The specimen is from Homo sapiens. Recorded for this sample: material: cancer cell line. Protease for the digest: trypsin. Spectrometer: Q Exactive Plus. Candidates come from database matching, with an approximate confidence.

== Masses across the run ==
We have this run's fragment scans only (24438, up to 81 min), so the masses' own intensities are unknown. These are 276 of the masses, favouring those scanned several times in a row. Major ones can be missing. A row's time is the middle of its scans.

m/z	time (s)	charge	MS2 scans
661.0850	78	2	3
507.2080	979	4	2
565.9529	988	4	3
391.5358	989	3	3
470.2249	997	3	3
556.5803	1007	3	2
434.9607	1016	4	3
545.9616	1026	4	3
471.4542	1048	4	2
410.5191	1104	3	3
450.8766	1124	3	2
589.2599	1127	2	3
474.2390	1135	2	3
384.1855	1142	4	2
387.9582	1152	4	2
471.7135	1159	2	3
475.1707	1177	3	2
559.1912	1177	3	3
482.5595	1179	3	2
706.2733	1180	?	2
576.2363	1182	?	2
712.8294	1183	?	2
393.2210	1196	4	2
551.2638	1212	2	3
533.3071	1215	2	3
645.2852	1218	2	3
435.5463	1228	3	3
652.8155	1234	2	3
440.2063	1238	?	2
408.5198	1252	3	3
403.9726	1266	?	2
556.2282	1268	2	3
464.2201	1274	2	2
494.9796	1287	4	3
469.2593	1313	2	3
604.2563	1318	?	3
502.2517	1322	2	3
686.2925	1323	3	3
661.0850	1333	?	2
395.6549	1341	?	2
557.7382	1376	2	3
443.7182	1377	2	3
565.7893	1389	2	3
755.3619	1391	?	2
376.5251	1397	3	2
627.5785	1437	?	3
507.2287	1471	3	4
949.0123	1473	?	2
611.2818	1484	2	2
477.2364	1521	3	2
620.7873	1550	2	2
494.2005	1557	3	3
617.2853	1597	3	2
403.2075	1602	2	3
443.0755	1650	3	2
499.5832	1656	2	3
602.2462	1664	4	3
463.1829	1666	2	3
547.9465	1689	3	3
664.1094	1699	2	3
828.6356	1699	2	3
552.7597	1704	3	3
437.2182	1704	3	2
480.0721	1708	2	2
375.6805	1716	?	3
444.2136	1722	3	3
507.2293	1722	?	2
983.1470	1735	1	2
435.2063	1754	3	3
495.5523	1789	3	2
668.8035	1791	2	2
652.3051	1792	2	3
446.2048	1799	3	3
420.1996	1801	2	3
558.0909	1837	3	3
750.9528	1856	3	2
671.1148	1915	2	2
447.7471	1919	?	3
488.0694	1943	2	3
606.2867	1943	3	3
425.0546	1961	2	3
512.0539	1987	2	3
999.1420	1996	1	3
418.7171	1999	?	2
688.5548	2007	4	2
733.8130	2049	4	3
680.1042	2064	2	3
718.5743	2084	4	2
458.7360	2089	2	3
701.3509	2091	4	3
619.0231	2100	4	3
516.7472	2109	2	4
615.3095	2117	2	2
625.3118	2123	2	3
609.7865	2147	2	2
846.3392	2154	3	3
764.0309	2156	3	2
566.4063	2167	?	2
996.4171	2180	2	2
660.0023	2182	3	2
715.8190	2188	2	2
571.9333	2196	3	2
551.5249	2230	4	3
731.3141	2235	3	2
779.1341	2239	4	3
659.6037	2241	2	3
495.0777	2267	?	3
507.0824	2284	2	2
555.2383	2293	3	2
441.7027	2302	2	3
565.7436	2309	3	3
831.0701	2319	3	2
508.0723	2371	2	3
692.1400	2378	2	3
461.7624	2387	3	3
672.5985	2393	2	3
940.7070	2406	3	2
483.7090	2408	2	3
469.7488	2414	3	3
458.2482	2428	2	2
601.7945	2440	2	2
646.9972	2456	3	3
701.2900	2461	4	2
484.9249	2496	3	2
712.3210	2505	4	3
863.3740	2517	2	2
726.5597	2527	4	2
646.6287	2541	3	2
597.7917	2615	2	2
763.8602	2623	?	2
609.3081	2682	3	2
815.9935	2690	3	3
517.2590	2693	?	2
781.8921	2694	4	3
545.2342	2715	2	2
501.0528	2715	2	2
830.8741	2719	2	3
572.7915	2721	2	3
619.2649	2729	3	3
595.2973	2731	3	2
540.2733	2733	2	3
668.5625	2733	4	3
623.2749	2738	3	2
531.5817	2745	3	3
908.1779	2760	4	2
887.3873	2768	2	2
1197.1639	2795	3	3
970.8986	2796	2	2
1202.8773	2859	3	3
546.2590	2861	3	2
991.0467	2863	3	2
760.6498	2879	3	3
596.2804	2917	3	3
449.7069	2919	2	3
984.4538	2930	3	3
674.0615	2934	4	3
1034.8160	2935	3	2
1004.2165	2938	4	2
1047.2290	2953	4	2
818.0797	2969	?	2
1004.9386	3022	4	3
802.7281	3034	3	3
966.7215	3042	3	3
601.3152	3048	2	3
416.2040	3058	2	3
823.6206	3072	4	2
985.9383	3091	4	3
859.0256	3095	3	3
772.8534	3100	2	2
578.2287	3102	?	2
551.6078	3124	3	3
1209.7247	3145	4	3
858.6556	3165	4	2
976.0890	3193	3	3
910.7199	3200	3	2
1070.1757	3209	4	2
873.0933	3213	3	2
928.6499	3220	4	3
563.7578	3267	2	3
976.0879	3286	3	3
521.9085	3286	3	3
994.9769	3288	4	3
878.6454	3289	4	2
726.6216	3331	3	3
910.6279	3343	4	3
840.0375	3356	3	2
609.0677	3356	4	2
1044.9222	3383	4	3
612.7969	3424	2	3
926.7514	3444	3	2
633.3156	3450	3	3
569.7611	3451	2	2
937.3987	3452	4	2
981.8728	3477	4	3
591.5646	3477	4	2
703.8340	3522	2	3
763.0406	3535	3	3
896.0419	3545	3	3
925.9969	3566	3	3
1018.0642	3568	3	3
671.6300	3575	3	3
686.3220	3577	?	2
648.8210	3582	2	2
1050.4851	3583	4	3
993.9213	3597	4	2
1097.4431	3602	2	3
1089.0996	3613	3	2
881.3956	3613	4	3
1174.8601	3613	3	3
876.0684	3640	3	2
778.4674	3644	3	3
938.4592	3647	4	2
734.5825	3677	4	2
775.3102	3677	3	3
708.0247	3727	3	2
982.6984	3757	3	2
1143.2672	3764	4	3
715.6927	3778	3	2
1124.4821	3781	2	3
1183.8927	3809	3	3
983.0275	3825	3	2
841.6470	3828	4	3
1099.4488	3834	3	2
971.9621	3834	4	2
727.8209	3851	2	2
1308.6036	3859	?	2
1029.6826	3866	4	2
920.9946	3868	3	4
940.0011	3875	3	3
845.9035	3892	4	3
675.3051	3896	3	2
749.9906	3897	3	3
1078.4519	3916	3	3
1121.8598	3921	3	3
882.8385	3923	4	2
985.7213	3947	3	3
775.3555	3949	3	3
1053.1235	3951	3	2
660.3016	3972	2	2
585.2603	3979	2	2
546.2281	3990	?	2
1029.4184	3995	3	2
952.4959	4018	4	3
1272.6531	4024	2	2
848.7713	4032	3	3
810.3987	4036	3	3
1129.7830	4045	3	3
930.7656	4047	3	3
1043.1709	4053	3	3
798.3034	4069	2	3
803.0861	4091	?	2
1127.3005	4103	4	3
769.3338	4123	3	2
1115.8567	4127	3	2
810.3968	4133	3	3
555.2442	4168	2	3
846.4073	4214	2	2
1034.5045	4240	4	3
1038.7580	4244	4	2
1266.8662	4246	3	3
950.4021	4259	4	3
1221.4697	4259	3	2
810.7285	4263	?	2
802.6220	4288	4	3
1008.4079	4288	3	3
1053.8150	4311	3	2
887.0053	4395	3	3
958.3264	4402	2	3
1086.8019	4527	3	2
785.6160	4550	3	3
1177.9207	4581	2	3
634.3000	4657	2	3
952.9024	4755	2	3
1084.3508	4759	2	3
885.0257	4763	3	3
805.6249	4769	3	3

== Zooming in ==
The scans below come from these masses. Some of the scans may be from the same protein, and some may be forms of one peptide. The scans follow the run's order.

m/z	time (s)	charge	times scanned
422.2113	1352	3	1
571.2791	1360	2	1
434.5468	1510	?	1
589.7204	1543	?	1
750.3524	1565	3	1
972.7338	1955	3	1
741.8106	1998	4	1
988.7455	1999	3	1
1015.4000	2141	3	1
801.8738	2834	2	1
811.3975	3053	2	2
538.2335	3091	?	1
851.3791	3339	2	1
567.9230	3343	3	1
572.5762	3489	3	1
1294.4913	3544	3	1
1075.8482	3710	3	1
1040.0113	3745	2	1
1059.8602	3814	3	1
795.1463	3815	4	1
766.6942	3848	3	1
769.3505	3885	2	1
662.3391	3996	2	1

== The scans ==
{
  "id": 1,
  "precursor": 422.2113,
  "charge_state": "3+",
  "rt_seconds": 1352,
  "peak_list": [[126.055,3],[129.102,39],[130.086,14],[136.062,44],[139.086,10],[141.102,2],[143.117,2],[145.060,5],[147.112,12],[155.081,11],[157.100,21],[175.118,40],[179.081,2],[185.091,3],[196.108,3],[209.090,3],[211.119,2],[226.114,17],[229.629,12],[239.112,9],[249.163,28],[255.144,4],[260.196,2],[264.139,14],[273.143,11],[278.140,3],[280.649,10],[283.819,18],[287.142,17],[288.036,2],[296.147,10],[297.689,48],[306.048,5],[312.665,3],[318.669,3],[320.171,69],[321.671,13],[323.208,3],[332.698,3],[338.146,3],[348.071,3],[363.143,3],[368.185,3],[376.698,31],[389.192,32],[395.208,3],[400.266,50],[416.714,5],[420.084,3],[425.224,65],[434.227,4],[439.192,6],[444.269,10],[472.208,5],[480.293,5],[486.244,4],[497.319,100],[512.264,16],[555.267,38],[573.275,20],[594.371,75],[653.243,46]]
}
Matches:
1. RYS[+79.9663]PSPPPKR | 0.95
From: Serine/arginine repetitive matrix protein 1 (SRRM1, Q8IYB3)
Ions assigned: 497.319 y(4), 594.371 y(5), 320.171 b(2), 400.266 y(3), 297.689 y(5)++, 653.243 b(5)-H2O, 175.118 y(1), 389.192 b(3)-H3PO4, 249.163 y(4)++, 573.275 b(5)-H3PO4, 287.142 b(5)-H3PO4++, 480.293 y(4)-NH3, 486.244 b(4)-H3PO4, 323.208 internal PPK, 185.091 internal PS

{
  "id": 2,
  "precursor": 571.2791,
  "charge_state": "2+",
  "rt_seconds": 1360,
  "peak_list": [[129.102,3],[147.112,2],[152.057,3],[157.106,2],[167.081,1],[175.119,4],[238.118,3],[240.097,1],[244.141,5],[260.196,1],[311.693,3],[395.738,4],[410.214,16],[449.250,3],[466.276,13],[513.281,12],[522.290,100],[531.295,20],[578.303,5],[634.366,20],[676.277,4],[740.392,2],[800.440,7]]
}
Matches:
1. RSPS[+79.9663]PAPPPR | 0.90
From: Serine/arginine repetitive matrix protein 1 (SRRM1, Q8IYB3)
Ions assigned: 522.290 prec-H3PO4++, 634.366 y(6), 410.214 b(4)-H3PO4, 466.276 y(4), 800.440 y(8)-H3PO4, 244.141 b(2), 578.303 b(6)-H3PO4, 175.119 y(1), 676.277 b(6), 449.250 y(4)-NH3, 157.106 y(1)-H2O

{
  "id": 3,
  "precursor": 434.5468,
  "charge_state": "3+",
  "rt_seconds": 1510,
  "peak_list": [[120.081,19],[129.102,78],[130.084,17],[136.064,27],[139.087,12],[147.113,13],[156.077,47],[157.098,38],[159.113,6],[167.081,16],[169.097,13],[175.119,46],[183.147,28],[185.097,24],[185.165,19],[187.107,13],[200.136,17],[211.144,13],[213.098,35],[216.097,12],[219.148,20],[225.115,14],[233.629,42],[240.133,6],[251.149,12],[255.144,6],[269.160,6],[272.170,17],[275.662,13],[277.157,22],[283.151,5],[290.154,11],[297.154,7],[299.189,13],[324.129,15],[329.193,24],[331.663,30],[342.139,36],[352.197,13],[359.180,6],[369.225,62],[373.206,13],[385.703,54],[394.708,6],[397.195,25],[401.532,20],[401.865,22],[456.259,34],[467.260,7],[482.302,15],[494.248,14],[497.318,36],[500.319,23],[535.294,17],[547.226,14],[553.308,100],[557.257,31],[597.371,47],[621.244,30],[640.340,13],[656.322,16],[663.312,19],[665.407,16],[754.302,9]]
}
Matches:
1. AKS[+79.9663]PTPSPSPPR | 0.80
2. AKSPT[+79.9663]PSPSPPR | 0.15
From: Serine/arginine repetitive matrix protein 1 (SRRM1, Q8IYB3)
Ions assigned, assuming the first: 553.308 y(5), 369.225 y(3), 175.119 y(1), 456.259 y(4), 277.157 y(5)++, 272.170 y(2), 200.136 b(2), 535.294 y(5)-H2O, 547.226 b(5)-H2O, 640.340 y(6), 352.197 y(3)-NH3, 467.260 b(5)-H3PO4, 269.160 b(3)-H3PO4, 255.144 y(2)-NH3

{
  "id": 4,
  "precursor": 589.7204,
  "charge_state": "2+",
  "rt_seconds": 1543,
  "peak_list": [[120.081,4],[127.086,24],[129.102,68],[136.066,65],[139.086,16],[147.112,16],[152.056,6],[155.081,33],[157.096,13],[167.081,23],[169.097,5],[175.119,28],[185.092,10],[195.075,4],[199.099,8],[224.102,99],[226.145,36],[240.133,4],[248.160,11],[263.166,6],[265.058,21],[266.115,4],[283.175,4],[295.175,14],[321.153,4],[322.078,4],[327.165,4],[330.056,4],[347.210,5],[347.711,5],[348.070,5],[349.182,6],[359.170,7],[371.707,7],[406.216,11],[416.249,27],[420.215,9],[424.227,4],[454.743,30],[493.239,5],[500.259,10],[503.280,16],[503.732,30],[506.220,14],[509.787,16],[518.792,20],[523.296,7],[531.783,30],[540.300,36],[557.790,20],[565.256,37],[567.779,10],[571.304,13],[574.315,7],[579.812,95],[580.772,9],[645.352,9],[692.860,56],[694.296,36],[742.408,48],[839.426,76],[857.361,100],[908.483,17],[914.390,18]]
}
Matches:
1. S[+79.9663]PGYESESSR | 0.99
From: Zinc finger protein 768 (ZNF768, Q9H5H4)
Ions assigned: 857.361 y(7), 224.102 b(3)-H3PO4, 565.256 y(5), 694.296 y(6), 175.119 y(1), 167.081 b(2)-H3PO4, 265.058 b(2), 914.390 y(8), 506.220 y(9)++, 349.182 y(3), 322.078 b(3)

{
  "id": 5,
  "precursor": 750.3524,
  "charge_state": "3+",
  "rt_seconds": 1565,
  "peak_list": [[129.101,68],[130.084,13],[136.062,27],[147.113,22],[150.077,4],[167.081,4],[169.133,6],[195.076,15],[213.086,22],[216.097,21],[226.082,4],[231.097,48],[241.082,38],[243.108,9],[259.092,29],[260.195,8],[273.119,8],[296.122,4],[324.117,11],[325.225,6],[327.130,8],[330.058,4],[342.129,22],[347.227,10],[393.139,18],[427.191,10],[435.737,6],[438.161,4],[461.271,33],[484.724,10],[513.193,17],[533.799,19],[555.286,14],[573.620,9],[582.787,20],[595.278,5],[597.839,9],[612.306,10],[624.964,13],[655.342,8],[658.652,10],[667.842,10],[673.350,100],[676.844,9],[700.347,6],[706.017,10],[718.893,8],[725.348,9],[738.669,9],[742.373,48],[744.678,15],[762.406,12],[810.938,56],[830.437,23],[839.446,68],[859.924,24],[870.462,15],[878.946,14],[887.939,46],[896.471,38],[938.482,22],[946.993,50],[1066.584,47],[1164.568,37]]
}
Matches:
1. EETNGPSNQKPVKS[+79.9663]PDNSIK | 0.99
From: REST corepressor 1 (RCOR1, Q9UKL0)
Ions assigned: 673.350 y(6), 129.101 y(1)-H2O, 839.446 y(16)-H3PO4++, 810.938 y(15)-H3PO4++, 946.993 y(18)-H3PO4++, 231.097 a(2), 742.373 y(7)-H3PO4, 1066.584 y(10)-H3PO4, 241.082 b(2)-H2O, 896.471 y(17)-H3PO4++, 1164.568 y(10), 461.271 y(4), 259.092 b(2), 859.924 y(15)++, 147.113 y(1), 342.129 b(3)-H2O, 213.086 internal PD, 216.097 internal TN, 582.787 y(10)++, 533.799 y(10)-H3PO4++, 513.193 b(5)-H2O, 744.678 prec-NH3+++, 870.462 y(8)-H3PO4, 555.286 internal PSNQK, 130.084 y(1)-NH3, 762.406 y(14)-H3PO4++, 347.227 y(3), 484.724 y(8)++, 427.191 internal PSNQ, 243.108 internal NQ, 597.839 y(11)-H3PO4++, 327.130 internal PDN, 273.119 internal TNG, 718.893 y(13)-H3PO4++, 260.195 y(2), 655.342 y(6)-H2O, 325.225 internal KPV, 435.737 y(8)-H3PO4++

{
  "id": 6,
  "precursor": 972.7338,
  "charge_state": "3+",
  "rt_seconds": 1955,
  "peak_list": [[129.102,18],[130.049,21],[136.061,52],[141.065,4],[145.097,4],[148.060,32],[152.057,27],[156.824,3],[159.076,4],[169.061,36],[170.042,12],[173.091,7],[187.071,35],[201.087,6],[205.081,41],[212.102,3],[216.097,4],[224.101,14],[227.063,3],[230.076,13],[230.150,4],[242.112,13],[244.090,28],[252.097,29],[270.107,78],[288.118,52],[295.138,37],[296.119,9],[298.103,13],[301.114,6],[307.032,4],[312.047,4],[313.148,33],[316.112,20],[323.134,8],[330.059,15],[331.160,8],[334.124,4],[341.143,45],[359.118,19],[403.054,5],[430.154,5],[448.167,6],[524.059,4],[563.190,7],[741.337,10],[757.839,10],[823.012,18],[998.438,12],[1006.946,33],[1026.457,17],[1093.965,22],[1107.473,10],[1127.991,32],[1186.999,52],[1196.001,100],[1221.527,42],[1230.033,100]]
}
Matches:
1. EGTAPS[+79.9663]ENGETKAEEAQKTESVDNEGE | 0.45
2. EGTAPSENGET[+79.9663]KAEEAQKTESVDNEGE | 0.30
3. EGTAPSENGETKAEEAQKTES[+79.9663]VDNEGE | 0.05
4. EGTAPSENGETKAEEAQKT[+79.9663]ESVDNEGE | 0.05
From: High mobility group nucleosome-binding domain-containing protein 3 (HMGN3, Q15651)
Ions assigned, assuming the first: 270.107 b(3)-H2O, 288.118 b(3), 341.143 b(4)-H2O, 205.081 y(2), 169.061 b(2)-H2O, 187.071 b(2), 148.060 y(1), 130.049 y(1)-H2O, 316.112 y(3)-H2O, 359.118 internal DNE, 1107.473 y(10), 563.190 y(5), 301.114 internal ENG, 448.167 y(4), 430.154 y(4)-H2O, 159.076 a(2), 334.124 y(3)

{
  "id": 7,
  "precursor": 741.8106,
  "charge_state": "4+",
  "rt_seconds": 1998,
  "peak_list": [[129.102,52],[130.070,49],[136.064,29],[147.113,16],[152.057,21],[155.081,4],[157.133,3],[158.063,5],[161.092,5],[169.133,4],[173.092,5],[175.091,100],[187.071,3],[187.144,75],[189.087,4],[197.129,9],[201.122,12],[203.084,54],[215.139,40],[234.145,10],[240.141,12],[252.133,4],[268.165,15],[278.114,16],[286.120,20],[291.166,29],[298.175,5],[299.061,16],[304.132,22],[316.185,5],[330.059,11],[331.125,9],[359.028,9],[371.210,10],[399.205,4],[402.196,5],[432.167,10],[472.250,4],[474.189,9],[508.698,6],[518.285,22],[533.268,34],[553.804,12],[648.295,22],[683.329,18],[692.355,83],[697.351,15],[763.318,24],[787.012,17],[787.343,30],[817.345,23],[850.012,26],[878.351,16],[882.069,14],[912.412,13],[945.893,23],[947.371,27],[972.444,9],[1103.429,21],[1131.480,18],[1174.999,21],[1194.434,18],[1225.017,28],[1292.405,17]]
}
Matches:
1. MATLTSGGEKPNKDLESC[+57.0215]S[+79.9663]DDDNQGSK | 0.95
From: G patch domain-containing protein 4 (GPATCH4, Q5T3I0)
Ions assigned: 175.091 a(2), 187.144 internal TL-CO, 203.084 b(2), 129.102 y(1)-H2O, 215.139 internal TL, 533.268 y(5), 291.166 y(3), 947.371 y(9)-H3PO4, 850.012 y(23)+++, 763.318 y(7), 945.893 y(17)-H3PO4++, 304.132 b(3), 648.295 y(6), 1174.999 y(22)-H3PO4++, 286.120 b(3)-H2O, 1131.480 y(21)-H3PO4++, 1194.434 y(11)-H3PO4, 1292.405 y(11), 147.113 y(1), 878.351 y(8), 697.351 internal PNKDLE, 234.145 y(2), 331.125 internal SGGE, 474.189 y(9)-H3PO4++, 197.129 internal TL-H2O, 161.092 internal TS-CO, 402.196 y(4)-NH3, 298.175 internal TLT-H2O, 316.185 internal TLT, 173.092 internal AT, 189.087 internal TS, 399.205 b(4)-H2O, 155.081 internal AT-H2O, 187.071 internal GE

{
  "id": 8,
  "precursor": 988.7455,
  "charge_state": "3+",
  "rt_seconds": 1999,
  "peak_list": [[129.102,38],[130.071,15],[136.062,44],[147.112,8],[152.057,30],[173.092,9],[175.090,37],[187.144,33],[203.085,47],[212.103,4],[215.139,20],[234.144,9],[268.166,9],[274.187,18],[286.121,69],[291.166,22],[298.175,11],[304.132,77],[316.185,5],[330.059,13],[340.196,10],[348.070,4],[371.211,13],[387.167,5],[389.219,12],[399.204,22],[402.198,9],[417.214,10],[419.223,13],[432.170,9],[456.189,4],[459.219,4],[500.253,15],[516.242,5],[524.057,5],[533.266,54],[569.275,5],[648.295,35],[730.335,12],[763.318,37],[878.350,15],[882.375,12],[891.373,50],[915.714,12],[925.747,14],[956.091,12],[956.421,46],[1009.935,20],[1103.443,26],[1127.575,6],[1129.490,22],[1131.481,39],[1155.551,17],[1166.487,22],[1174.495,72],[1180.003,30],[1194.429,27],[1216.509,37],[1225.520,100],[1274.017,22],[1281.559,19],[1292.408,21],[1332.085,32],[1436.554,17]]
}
Same neutral mass as scan 7, in a different charge state and at about the same time. A modification may sit on another residue here, which would move the fragments between the two sites. Shared peaks include that scan's y(1), y(2), y(3), y(5), y(6), y(7), y(8) and y(11).
Matches:
1. MATLTSGGEKPNKDLES[+79.9663]C[+57.0215]SDDDNQGSK | 0.50
2. MATLTSGGEKPNKDLESC[+57.0215]S[+79.9663]DDDNQGSK | 0.45
From: G patch domain-containing protein 4 (GPATCH4, Q5T3I0)
Ions assigned, assuming the first: 1225.520 y(23)-H3PO4++, 304.132 b(3), 286.121 b(3)-H2O, 533.266 y(5), 203.085 b(2), 1131.481 y(21)-H3PO4++, 129.102 y(1)-H2O, 175.090 a(2), 763.318 y(7), 648.295 y(6), 187.144 internal TL-CO, 1194.429 y(11)-H3PO4, 399.204 b(4)-H2O, 291.166 y(3), 1292.408 y(11), 1009.935 y(18)-H3PO4++, 215.139 internal TL, 1436.554 y(13)-H3PO4, 878.350 y(8), 500.253 b(5)-H2O, 419.223 y(4), 389.219 a(4), 956.091 prec-H3PO4+++, 298.175 internal TLT-H2O, 340.196 internal KPN, 417.214 b(4), 402.198 y(4)-NH3, 234.144 y(2), 173.092 internal AT, 147.112 y(1), 516.242 y(5)-NH3, 316.185 internal TLT, 212.103 internal PN

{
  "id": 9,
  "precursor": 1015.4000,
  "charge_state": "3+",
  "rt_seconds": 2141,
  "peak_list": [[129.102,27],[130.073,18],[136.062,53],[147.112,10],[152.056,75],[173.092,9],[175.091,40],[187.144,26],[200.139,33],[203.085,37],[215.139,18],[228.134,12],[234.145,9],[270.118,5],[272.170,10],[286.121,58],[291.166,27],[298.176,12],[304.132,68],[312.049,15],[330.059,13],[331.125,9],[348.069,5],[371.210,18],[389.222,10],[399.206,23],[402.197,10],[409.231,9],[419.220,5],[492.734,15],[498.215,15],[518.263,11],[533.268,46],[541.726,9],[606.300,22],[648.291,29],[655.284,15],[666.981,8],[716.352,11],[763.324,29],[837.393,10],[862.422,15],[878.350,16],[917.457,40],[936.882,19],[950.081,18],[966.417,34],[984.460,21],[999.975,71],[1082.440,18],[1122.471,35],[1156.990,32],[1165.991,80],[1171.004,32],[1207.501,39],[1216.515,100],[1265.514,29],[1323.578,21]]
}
Matches:
1. MATLTSGGEKPNKDLES[+79.9663]C[+57.0215]S[+79.9663]DDDNQGSK | 0.50
2. MATLTS[+79.9663]GGEKPNKDLES[+79.9663]C[+57.0215]SDDDNQGSK | 0.35
From: G patch domain-containing protein 4 (GPATCH4, Q5T3I0), if the peptide is right
Ions assigned, assuming the first: 304.132 b(3), 286.121 b(3)-H2O, 533.268 y(5), 175.091 a(2), 203.085 b(2), 763.324 y(7), 648.291 y(6), 1265.514 y(23)-H3PO4++, 291.166 y(3), 129.102 y(1)-H2O, 399.206 b(4)-H2O, 878.350 y(8), 518.263 b(5), 402.197 y(4)-NH3, 147.112 y(1), 331.125 internal SGGE, 234.145 y(2), 419.220 y(4)

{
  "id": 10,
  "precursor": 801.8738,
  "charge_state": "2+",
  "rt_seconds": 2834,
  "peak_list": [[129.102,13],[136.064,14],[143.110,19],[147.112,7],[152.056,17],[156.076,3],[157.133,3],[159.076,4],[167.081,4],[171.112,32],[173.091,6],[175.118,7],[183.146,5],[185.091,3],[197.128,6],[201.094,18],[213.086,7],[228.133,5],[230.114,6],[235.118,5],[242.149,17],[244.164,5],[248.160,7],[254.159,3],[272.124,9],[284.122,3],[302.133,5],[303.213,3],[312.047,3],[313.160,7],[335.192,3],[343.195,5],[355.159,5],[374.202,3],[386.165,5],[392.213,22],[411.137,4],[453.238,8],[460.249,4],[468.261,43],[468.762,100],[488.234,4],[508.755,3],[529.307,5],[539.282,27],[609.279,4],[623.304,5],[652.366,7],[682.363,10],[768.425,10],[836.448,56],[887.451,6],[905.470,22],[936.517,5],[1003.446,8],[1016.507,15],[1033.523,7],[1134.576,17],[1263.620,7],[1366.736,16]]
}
Matches:
1. VAAETQS[+79.9663]PSLFGSTK | 0.99
From: Nuclear pore complex protein Nup50 (NUP50, Q9UKX7)
Ions assigned: 836.448 y(8), 171.112 b(2), 539.282 y(5), 905.470 y(9)-H3PO4, 392.213 y(4), 1134.576 y(11)-H3PO4, 242.149 b(3), 129.102 y(1)-H2O, 272.124 internal AAE, 1003.446 y(9), 453.238 y(9)-H3PO4++, 652.366 y(6), 248.160 y(2), 1263.620 y(12)-H3PO4, 1033.523 y(10)-H3PO4, 147.112 y(1), 302.133 internal AET, 335.192 y(3), 284.122 internal AET-H2O, 374.202 y(4)-H2O

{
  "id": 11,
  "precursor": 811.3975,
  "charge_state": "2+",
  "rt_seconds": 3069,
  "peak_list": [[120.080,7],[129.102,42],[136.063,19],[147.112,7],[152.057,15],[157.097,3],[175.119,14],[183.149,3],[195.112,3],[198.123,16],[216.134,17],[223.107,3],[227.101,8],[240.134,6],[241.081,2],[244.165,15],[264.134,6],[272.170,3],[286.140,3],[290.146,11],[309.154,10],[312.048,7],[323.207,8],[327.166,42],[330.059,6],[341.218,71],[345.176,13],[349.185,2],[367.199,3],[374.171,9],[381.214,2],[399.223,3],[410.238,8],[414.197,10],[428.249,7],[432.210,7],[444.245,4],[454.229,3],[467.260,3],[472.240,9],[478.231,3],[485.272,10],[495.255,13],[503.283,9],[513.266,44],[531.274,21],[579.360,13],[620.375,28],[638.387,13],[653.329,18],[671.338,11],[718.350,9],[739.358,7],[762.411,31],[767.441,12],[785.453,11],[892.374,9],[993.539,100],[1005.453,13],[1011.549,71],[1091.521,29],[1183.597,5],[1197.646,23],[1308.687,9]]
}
Matches:
1. SKESVPEFPLS[+79.9663]PPK | 0.98
From: Stathmin (STMN1, P16949)
Ions assigned: 993.539 y(9)-H3PO4, 341.218 y(3), 513.266 b(5)-H2O, 327.166 b(3)-H2O, 129.102 y(1)-H2O, 762.411 prec-H3PO4++, 1091.521 y(9), 620.375 y(6)-H3PO4, 531.274 b(5), 216.134 b(2), 198.123 b(2)-H2O, 244.165 y(2), 345.176 b(3), 767.441 y(7)-H3PO4, 414.197 b(4)-H2O, 374.171 internal PEF, 503.283 a(5), 1308.687 y(12)-H3PO4, 718.350 y(6), 227.101 internal PE, 410.238 y(4)-H3PO4, 323.207 y(3)-H2O, 739.358 b(7)-H2O, 432.210 b(4), 147.112 y(1), 120.080 Imm-F, 1183.597 b(11)-H3PO4, 444.245 internal KESV, 195.112 internal PP

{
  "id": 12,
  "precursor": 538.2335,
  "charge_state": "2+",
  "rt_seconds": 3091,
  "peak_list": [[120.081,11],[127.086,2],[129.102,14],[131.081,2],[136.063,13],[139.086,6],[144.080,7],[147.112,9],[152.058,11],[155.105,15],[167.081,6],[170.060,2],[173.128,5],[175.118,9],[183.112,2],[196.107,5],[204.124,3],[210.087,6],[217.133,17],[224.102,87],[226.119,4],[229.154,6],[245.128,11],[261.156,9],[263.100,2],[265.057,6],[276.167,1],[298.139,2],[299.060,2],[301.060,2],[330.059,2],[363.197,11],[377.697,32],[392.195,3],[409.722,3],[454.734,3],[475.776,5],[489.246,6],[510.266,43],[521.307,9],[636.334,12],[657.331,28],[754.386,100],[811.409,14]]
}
Matches:
1. S[+79.9663]PGPFFSTR | 0.99
From: Regulator of telomere elongation helicase 1 (RTEL1, Q9NZ71)
Ions assigned: 754.386 y(6), 224.102 b(3)-H3PO4, 510.266 y(4), 377.697 y(6)++, 657.331 y(5), 217.133 internal PF-CO, 811.409 y(7), 245.128 internal PF, 120.081 Imm-F, 363.197 y(3), 175.118 y(1), 167.081 b(2)-H3PO4, 489.246 prec-H3PO4++, 265.057 b(2), 454.734 y(8)++, 392.195 internal PFF, 276.167 y(2)

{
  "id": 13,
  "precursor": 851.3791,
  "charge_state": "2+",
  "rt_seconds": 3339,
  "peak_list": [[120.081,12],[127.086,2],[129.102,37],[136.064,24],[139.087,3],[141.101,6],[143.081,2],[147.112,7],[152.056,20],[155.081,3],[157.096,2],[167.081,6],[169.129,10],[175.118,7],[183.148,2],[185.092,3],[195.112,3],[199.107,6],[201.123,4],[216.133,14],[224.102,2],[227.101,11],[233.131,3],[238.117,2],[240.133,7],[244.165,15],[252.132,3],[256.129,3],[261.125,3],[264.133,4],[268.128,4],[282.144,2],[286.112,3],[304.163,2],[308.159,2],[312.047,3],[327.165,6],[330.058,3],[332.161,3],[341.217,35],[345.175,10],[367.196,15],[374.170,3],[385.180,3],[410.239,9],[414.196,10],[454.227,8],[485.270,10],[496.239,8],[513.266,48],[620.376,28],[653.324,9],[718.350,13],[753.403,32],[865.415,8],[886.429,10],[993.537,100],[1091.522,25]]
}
Against scan 11, the neutral mass is about 79.96 Da heavier. The peaks in common include that scan's b(2), b(3), y(1), y(2), y(3), y(6) and y(9).
Matches:
1. SKES[+79.9663]VPEFPLS[+79.9663]PPK | 0.99
From: Stathmin (STMN1, P16949)
Ions assigned: 993.537 y(9)-H3PO4, 513.266 b(5)-H3PO4, 129.102 y(1)-H2O, 341.217 y(3), 620.376 y(6)-H3PO4, 1091.522 y(9), 244.165 y(2), 216.133 b(2), 718.350 y(6), 120.081 Imm-F, 227.101 internal PE, 345.175 b(3), 886.429 b(8)-H3PO4, 414.196 b(4)-H3PO4, 410.239 y(4)-H3PO4, 865.415 y(7), 147.112 y(1), 327.165 b(3)-H2O, 199.107 b(2)-NH3, 374.170 internal PEF, 195.112 internal PP

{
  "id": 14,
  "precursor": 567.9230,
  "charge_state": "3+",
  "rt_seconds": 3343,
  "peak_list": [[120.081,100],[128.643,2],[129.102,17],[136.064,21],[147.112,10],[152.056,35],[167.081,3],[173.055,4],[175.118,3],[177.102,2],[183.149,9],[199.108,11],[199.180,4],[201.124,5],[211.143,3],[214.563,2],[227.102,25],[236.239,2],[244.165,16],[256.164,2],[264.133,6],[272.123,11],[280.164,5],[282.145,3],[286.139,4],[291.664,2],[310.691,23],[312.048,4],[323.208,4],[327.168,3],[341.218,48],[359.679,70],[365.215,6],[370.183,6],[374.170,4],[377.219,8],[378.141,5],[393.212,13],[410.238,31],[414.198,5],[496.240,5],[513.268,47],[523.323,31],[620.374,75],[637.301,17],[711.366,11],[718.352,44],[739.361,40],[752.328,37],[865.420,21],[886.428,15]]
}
Same neutral mass as scan 13, at another charge and at about the same time. Recurring here: scan 13's y(1), y(2), y(3), y(6) and y(7).
Matches:
1. SKES[+79.9663]VPEFPLS[+79.9663]PPK | 0.70
2. S[+79.9663]KESVPEFPLS[+79.9663]PPK | 0.30
From: Stathmin (STMN1, P16949)
Ions assigned, assuming the first: 120.081 Imm-F, 620.374 y(6)-H3PO4, 359.679 y(6)++, 341.218 y(3), 513.268 b(5)-H3PO4, 718.352 y(6), 739.361 b(7)-H3PO4, 523.323 y(5)-H3PO4, 410.238 y(4)-H3PO4, 227.102 internal PE, 310.691 y(6)-H3PO4++, 865.420 y(7), 129.102 y(1)-H2O, 244.165 y(2), 886.428 b(8)-H3PO4, 199.108 b(2)-NH3, 147.112 y(1), 183.149 internal PL-CO, 370.183 b(7)-H3PO4++, 414.198 b(4)-H3PO4, 378.141 internal PLS[+79.9663], 374.170 internal PEF, 323.208 y(3)-H2O, 327.168 b(3)-H2O, 211.143 internal PL

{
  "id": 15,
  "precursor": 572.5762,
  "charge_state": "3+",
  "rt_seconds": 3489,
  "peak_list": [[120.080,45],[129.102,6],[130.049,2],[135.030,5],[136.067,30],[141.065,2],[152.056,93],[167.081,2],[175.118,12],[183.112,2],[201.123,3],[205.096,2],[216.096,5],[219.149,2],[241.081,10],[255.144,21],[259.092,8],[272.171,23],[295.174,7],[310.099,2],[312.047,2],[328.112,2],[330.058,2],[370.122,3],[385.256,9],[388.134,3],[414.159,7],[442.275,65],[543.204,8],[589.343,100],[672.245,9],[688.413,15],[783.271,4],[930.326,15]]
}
Matches:
1. SQS[+79.9663]EEEEEVFGIPR | 0.90
2. S[+79.9663]QSEEEEEVFGIPR | 0.05
From: EF-hand calcium-binding domain-containing protein 4B (CRACR2A, Q9BSW2)
Ions assigned, assuming the first: 589.343 y(5), 442.275 y(4), 120.080 Imm-F, 272.171 y(2), 255.144 y(2)-NH3, 930.326 b(8)-H3PO4, 688.413 y(6), 175.118 y(1), 241.081 internal EE-H2O, 672.245 b(6)-H3PO4, 385.256 y(3), 259.092 internal EE, 543.204 b(5)-H3PO4, 295.174 y(5)++, 414.159 b(4)-H3PO4, 216.096 b(2), 388.134 internal EEE, 370.122 internal EEE-H2O, 205.096 internal FG

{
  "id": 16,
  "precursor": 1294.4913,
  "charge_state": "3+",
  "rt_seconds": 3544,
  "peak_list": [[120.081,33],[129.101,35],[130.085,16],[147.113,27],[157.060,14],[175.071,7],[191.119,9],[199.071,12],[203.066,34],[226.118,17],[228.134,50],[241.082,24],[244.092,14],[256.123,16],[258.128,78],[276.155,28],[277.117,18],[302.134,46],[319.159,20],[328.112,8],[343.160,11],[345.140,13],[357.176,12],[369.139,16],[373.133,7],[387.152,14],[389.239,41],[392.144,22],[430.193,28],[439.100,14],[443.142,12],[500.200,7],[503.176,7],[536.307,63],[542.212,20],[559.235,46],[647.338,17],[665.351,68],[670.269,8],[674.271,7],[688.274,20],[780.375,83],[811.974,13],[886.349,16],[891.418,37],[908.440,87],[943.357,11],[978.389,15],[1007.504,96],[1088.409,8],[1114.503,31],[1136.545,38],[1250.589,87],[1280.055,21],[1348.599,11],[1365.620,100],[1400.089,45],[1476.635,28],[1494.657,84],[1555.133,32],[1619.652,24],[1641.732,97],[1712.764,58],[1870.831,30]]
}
Matches:
1. SDVQEES[+79.9663]EGS[+79.9663]DTDDNKDSAAFEDNEVQDEFLEK | 0.90
2. SDVQEESEGS[+79.9663]DT[+79.9663]DDNKDSAAFEDNEVQDEFLEK | 0.05
From: Tyrosine-protein kinase BAZ1B (BAZ1B, Q9UIG0)
Ions assigned, assuming the first: 1365.620 y(11), 1641.732 y(13), 1007.504 y(8), 908.440 y(7), 1250.589 y(10), 1494.657 y(12), 780.375 y(6), 665.351 y(5), 536.307 y(4), 1712.764 y(14), 228.134 internal VQ, 302.134 b(3), 559.235 b(5), 389.239 y(3), 1136.545 y(9), 129.101 y(1)-H2O, 203.066 b(2), 120.081 Imm-F, 1114.503 y(19)++, 1870.831 y(16), 430.193 b(4), 276.155 y(2), 147.113 y(1), 392.144 internal FED, 1280.055 y(22)++, 542.212 b(5)-NH3, 688.274 b(6), 277.117 internal FE, 647.338 y(5)-H2O, 130.085 y(1)-NH3, 886.349 b(8)-H3PO4, 369.139 internal QEE-H2O, 244.092 internal NE, 387.152 internal QEE, 345.140 internal DSAA, 357.176 internal VQE, 343.160 internal DVQ, 1348.599 y(11)-NH3, 943.357 b(9)-H3PO4, 670.269 b(6)-H2O, 373.133 internal QDE, 175.071 a(2)

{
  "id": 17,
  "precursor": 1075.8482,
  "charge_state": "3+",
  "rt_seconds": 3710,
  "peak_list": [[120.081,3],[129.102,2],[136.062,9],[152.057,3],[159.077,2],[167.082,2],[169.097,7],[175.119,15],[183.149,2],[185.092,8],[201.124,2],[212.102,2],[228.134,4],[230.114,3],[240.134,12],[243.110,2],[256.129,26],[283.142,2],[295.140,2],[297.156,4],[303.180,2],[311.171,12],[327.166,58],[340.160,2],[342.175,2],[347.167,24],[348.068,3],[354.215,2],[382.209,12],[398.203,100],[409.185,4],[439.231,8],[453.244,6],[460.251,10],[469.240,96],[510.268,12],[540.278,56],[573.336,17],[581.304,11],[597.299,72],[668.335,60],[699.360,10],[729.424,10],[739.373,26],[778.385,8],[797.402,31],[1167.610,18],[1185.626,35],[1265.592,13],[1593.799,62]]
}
Matches:
1. [+42.0106]-AAAAAAAGAAGSAAPAAAAGAPGSGGAPSGS[+79.9663]QGVLIGDR | 0.80
2. [+42.0106]-AAAAAAAGAAGSAAPAAAAGAPGSGGAPS[+79.9663]GSQGVLIGDR | 0.10
From: Cyclin-L2 (CCNL2, Q96S94)
Ions assigned, assuming the first: 398.203 b(5), 469.240 b(6), 597.299 b(8), 1593.799 y(18)-H3PO4, 668.335 b(9), 327.166 b(4), 540.278 b(7), 797.402 y(18)-H3PO4++, 256.129 b(3), 739.373 b(10), 347.167 y(3), 1167.610 y(12)-H3PO4, 573.336 y(5), 175.119 y(1), 1265.592 y(12), 240.134 internal AAP, 311.171 internal AAPA, 382.209 internal PAAAA, 729.424 y(7), 460.251 y(4), 439.231 internal PAAAAG, 778.385 b(11)-H2O, 185.092 b(2), 169.097 internal AP, 297.156 internal AGAP, 228.134 a(3), 230.114 internal SAA, 167.082 b(2)-H2O, 283.142 internal GAPG, 212.102 internal SAA-H2O, 159.077 internal SA

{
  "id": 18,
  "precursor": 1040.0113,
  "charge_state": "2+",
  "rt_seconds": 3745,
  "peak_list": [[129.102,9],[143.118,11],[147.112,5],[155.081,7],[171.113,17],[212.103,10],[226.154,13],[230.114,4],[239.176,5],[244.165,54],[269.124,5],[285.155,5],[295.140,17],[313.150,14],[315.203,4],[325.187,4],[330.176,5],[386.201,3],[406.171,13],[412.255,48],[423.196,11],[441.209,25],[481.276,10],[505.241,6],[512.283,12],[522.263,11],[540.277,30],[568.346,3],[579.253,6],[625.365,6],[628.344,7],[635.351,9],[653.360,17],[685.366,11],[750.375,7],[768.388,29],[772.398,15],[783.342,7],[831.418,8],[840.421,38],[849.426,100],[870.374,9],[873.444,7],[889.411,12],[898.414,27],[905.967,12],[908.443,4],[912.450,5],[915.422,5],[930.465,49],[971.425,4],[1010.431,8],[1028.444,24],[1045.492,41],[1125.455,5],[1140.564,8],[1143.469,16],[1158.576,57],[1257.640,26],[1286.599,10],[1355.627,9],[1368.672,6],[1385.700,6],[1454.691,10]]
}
Matches:
1. GLLPGGTQVLDGTSGFS[+79.9663]PAPK | 0.99
From: Cyclin-L2 (CCNL2, Q96S94)
Ions assigned: 849.426 y(18)-H3PO4++, 1158.576 y(12)-H3PO4, 244.165 y(2), 930.465 y(10)-H3PO4, 412.255 y(4), 1045.492 y(11)-H3PO4, 540.277 internal PGGTQV, 898.414 y(18)++, 1257.640 y(13)-H3PO4, 441.209 internal PGGTQ, 1028.444 y(10), 171.113 b(2), 1143.469 y(11), 772.398 y(8)-H3PO4, 313.150 internal PGGT, 226.154 y(2)-H2O, 905.967 y(19)-H3PO4++, 889.411 y(18)-H2O++, 143.118 a(2), 685.366 y(7)-H3PO4, 212.103 internal PGG, 481.276 y(5)-H3PO4, 870.374 y(8), 1355.627 y(13), 129.102 y(1)-H2O, 1010.431 y(10)-H2O, 783.342 y(7), 873.444 y(9)-H3PO4, 628.344 y(6)-H3PO4, 155.081 internal PG, 579.253 y(5), 1385.700 y(14)-H3PO4, 147.112 y(1), 1125.455 y(11)-H2O, 325.187 internal LPGG, 230.114 internal TQ, 971.425 y(9), 315.203 y(3), 386.201 internal GTQV

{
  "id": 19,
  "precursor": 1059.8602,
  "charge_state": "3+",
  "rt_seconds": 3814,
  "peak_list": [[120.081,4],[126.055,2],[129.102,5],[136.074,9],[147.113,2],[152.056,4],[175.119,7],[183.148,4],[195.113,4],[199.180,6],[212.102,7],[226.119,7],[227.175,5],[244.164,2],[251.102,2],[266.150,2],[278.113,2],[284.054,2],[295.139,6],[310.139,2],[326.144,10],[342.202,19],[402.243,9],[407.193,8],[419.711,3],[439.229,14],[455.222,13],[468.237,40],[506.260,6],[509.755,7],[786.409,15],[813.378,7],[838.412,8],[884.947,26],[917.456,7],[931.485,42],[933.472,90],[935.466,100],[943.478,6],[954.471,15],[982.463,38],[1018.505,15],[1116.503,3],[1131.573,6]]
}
Matches:
1. LLDYPNNLLSAPPPDVTQLT[+79.9663]PPSHDLNR | 0.90
From: Ankyrin repeat domain-containing protein 17 (ANKRD17, O75179)
Ions assigned: 935.466 y(8), 933.472 y(17)-H3PO4++, 468.237 y(8)++, 982.463 y(17)++, 884.947 y(16)-H3PO4++, 342.202 b(3), 1018.505 y(9)-H3PO4, 439.229 internal PNNL, 326.144 internal PNN, 402.243 y(3), 136.074 Imm-Y, 838.412 y(7), 407.193 internal PPPD, 509.755 y(9)-H3PO4++, 813.378 b(7)-NH3, 175.119 y(1), 917.456 y(8)-H2O, 212.102 internal PN, 199.180 a(2), 506.260 internal PPPDV, 943.478 b(8), 227.175 b(2), 195.113 internal PP, 419.711 y(7)++, 310.139 internal PPD, 266.150 internal APP

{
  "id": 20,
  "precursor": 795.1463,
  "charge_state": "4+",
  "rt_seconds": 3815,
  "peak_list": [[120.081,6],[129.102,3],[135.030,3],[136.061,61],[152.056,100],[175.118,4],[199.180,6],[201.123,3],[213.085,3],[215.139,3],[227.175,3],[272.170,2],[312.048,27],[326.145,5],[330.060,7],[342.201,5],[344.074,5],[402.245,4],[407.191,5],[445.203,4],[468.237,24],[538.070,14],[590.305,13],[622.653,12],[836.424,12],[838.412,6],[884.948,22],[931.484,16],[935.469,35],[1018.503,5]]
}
The same neutral mass as scan 19, at another charge and at about the same time. Recurring here: scan 19's b(2), b(3), y(1), y(3), y(7), y(8) and y(8)++.
Matches:
1. LLDYPNNLLSAPPPDVTQLT[+79.9663]PPSHDLNR | 0.85
From: Ankyrin repeat domain-containing protein 17 (ANKRD17, O75179)
Ions assigned: 935.469 y(8), 468.237 y(8)++, 884.948 y(16)-H3PO4++, 836.424 y(15)-H3PO4++, 199.180 a(2), 838.412 y(7), 1018.503 y(9)-H3PO4, 342.201 b(3), 326.145 internal PNN, 407.191 internal PPPD, 402.245 y(3), 175.118 y(1), 227.175 b(2)

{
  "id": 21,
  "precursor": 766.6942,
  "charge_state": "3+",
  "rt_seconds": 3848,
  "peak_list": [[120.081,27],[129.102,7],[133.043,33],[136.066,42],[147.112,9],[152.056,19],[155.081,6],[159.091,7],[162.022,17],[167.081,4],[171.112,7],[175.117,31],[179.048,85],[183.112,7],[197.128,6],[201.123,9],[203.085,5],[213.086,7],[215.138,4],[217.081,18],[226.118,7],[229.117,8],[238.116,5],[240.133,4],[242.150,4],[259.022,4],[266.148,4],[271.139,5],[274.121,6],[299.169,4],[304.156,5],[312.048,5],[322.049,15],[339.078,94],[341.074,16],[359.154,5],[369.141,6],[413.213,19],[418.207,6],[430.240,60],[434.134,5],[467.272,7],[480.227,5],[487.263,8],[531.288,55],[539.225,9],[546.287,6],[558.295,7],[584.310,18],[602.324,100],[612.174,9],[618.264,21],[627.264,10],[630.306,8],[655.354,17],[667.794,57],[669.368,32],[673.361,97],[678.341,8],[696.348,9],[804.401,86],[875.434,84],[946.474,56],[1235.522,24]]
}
Matches:
1. TDTS[+79.9663]PVLETAGTVAAMAATPSAR | 0.70
2. TDT[+79.9663]SPVLETAGTVAAMAATPSAR | 0.10
3. TDTSPVLET[+79.9663]AGTVAAMAATPSAR | 0.05
From: Pseudouridylate synthase TRUB1 (TRUB1, Q8WWH5)
Ions assigned, assuming the first: 602.324 y(6), 673.361 y(7), 804.401 y(8), 875.434 y(9), 430.240 y(4), 946.474 y(10), 531.288 y(5), 175.117 y(1), 1235.522 b(12)-H2O, 413.213 y(4)-NH3, 584.310 y(6)-H2O, 217.081 b(2), 655.354 y(7)-H2O, 696.348 b(7)-H3PO4, 201.123 internal TV, 171.112 internal VA, 183.112 internal TV-H2O, 274.121 internal AAM, 197.128 internal PV, 359.154 internal ETAG, 203.085 internal AM, 242.150 internal VAA, 266.148 y(5)++

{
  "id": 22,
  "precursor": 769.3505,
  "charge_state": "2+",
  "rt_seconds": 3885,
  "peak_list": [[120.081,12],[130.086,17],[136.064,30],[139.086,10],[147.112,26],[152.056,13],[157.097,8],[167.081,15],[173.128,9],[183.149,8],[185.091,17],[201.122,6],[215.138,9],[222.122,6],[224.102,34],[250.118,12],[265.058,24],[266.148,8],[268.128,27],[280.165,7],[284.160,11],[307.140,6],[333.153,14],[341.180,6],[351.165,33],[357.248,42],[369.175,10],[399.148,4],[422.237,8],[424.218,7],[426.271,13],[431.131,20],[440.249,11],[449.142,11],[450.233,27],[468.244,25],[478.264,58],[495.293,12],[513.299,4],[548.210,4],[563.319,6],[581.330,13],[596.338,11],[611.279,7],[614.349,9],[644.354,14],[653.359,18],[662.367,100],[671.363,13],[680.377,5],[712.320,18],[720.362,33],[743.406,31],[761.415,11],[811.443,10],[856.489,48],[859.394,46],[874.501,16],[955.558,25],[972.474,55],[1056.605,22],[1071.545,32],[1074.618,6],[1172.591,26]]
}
Matches:
1. S[+79.9663]PTTVLFTSS[+79.9663]PIK | 0.95
From: DNA-binding protein RFX7 (RFX7, Q2KHR2)
Ions assigned: 972.474 y(8), 859.394 y(7), 357.248 y(3), 720.362 prec-H3PO4++, 1071.545 y(9), 268.128 b(3)-H3PO4, 1172.591 y(10), 147.112 y(1), 468.244 b(5)-H3PO4, 265.058 b(2), 712.320 y(6), 130.086 y(1)-NH3, 874.501 y(8)-H3PO4, 167.081 b(2)-H3PO4, 426.271 y(4)-H3PO4, 581.330 b(6)-H3PO4, 120.081 Imm-F, 449.142 b(4)-H2O, 761.415 y(7)-H3PO4, 369.175 b(4)-H3PO4, 614.349 y(6)-H3PO4, 173.128 internal TV-CO, 611.279 y(5), 201.122 internal TV, 1074.618 y(10)-H3PO4, 513.299 y(5)-H3PO4, 548.210 b(5)-H2O

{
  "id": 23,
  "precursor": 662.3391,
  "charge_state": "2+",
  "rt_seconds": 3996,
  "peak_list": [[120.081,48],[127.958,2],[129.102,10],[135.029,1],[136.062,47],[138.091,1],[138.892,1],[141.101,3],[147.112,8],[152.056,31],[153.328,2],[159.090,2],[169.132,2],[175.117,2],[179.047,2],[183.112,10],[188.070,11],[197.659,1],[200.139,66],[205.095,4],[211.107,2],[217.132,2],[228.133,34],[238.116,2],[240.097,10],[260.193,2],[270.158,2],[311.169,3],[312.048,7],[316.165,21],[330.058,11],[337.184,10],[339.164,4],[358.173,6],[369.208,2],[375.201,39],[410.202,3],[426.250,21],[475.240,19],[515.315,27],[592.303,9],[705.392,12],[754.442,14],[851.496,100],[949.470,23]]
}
Matches:
1. NLFPGLS[+79.9663]PSALK | 0.99
From: 182 kDa tankyrase-1-binding protein (TNKS1BP1, Q9C0C2)
Ions assigned: 851.496 y(9)-H3PO4, 200.139 a(2), 120.081 Imm-F, 375.201 b(3), 228.133 b(2), 515.315 y(5), 949.470 y(9), 426.250 y(9)-H3PO4++, 475.240 y(9)++, 754.442 y(8)-H3PO4, 129.102 y(1)-H2O, 147.112 y(1), 358.173 b(3)-NH3, 211.107 b(2)-NH3, 369.208 internal PSAL, 260.193 y(2)

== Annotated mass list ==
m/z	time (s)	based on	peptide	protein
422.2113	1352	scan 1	RYS[+79.9663]PSPPPKR	SRRM1
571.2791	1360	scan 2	RSPS[+79.9663]PAPPPR	SRRM1
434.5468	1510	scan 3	AKS[+79.9663]PTPSPSPPR (site uncertain)	SRRM1
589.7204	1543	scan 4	S[+79.9663]PGYESESSR	ZNF768
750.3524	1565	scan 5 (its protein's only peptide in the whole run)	EETNGPSNQKPVKS[+79.9663]PDNSIK	RCOR1 (rests on one peptide)
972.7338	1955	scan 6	EGTAPS[+79.9663]ENGETKAEEAQKTESVDNEGE (site uncertain)	HMGN3
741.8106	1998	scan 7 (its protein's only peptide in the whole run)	MATLTSGGEKPNKDLESC[+57.0215]S[+79.9663]DDDNQGSK	GPATCH4 (rests on one peptide)
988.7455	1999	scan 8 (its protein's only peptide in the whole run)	MATLTSGGEKPNKDLES[+79.9663]C[+57.0215]SDDDNQGSK (site uncertain)	GPATCH4 (rests on one peptide)
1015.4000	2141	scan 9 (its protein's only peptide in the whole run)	MATLTSGGEKPNKDLES[+79.9663]C[+57.0215]S[+79.9663]DDDNQGSK (only a guess)	GPATCH4, if the peptide is right (rests on one peptide)
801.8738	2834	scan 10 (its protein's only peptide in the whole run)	VAAETQS[+79.9663]PSLFGSTK	NUP50 (rests on one peptide)
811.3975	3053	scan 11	SKESVPEFPLS[+79.9663]PPK	STMN1
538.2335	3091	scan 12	S[+79.9663]PGPFFSTR	RTEL1
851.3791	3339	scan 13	SKES[+79.9663]VPEFPLS[+79.9663]PPK	STMN1
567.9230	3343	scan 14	SKES[+79.9663]VPEFPLS[+79.9663]PPK (site uncertain)	STMN1
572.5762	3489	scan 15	SQS[+79.9663]EEEEEVFGIPR (site uncertain)	CRACR2A
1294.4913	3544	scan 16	SDVQEES[+79.9663]EGS[+79.9663]DTDDNKDSAAFEDNEVQDEFLEK (site uncertain)	BAZ1B
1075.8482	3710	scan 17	[+42.0106]-AAAAAAAGAAGSAAPAAAAGAPGSGGAPSGS[+79.9663]QGVLIGDR (site uncertain)	CCNL2
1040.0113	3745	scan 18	GLLPGGTQVLDGTSGFS[+79.9663]PAPK	CCNL2
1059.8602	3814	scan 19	LLDYPNNLLSAPPPDVTQLT[+79.9663]PPSHDLNR	ANKRD17
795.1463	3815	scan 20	LLDYPNNLLSAPPPDVTQLT[+79.9663]PPSHDLNR	ANKRD17
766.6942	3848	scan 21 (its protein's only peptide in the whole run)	TDTS[+79.9663]PVLETAGTVAAMAATPSAR (site uncertain)	TRUB1 (rests on one peptide)
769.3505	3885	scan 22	S[+79.9663]PTTVLFTSS[+79.9663]PIK	RFX7
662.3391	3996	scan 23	NLFPGLS[+79.9663]PSALK	TNKS1BP1

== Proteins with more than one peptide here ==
- Scans 1, 2 and 3: 3 peptides of Serine/arginine repetitive matrix protein 1 (SRRM1, Q8IYB3). These scans cover residues 559-568, 603-612 and 789-800 of its 904 residues.
- Scans 17 and 18: 2 peptides of Cyclin-L2 (CCNL2, Q96S94). These scans cover residues 2-40 and 314-334 of its 520 residues.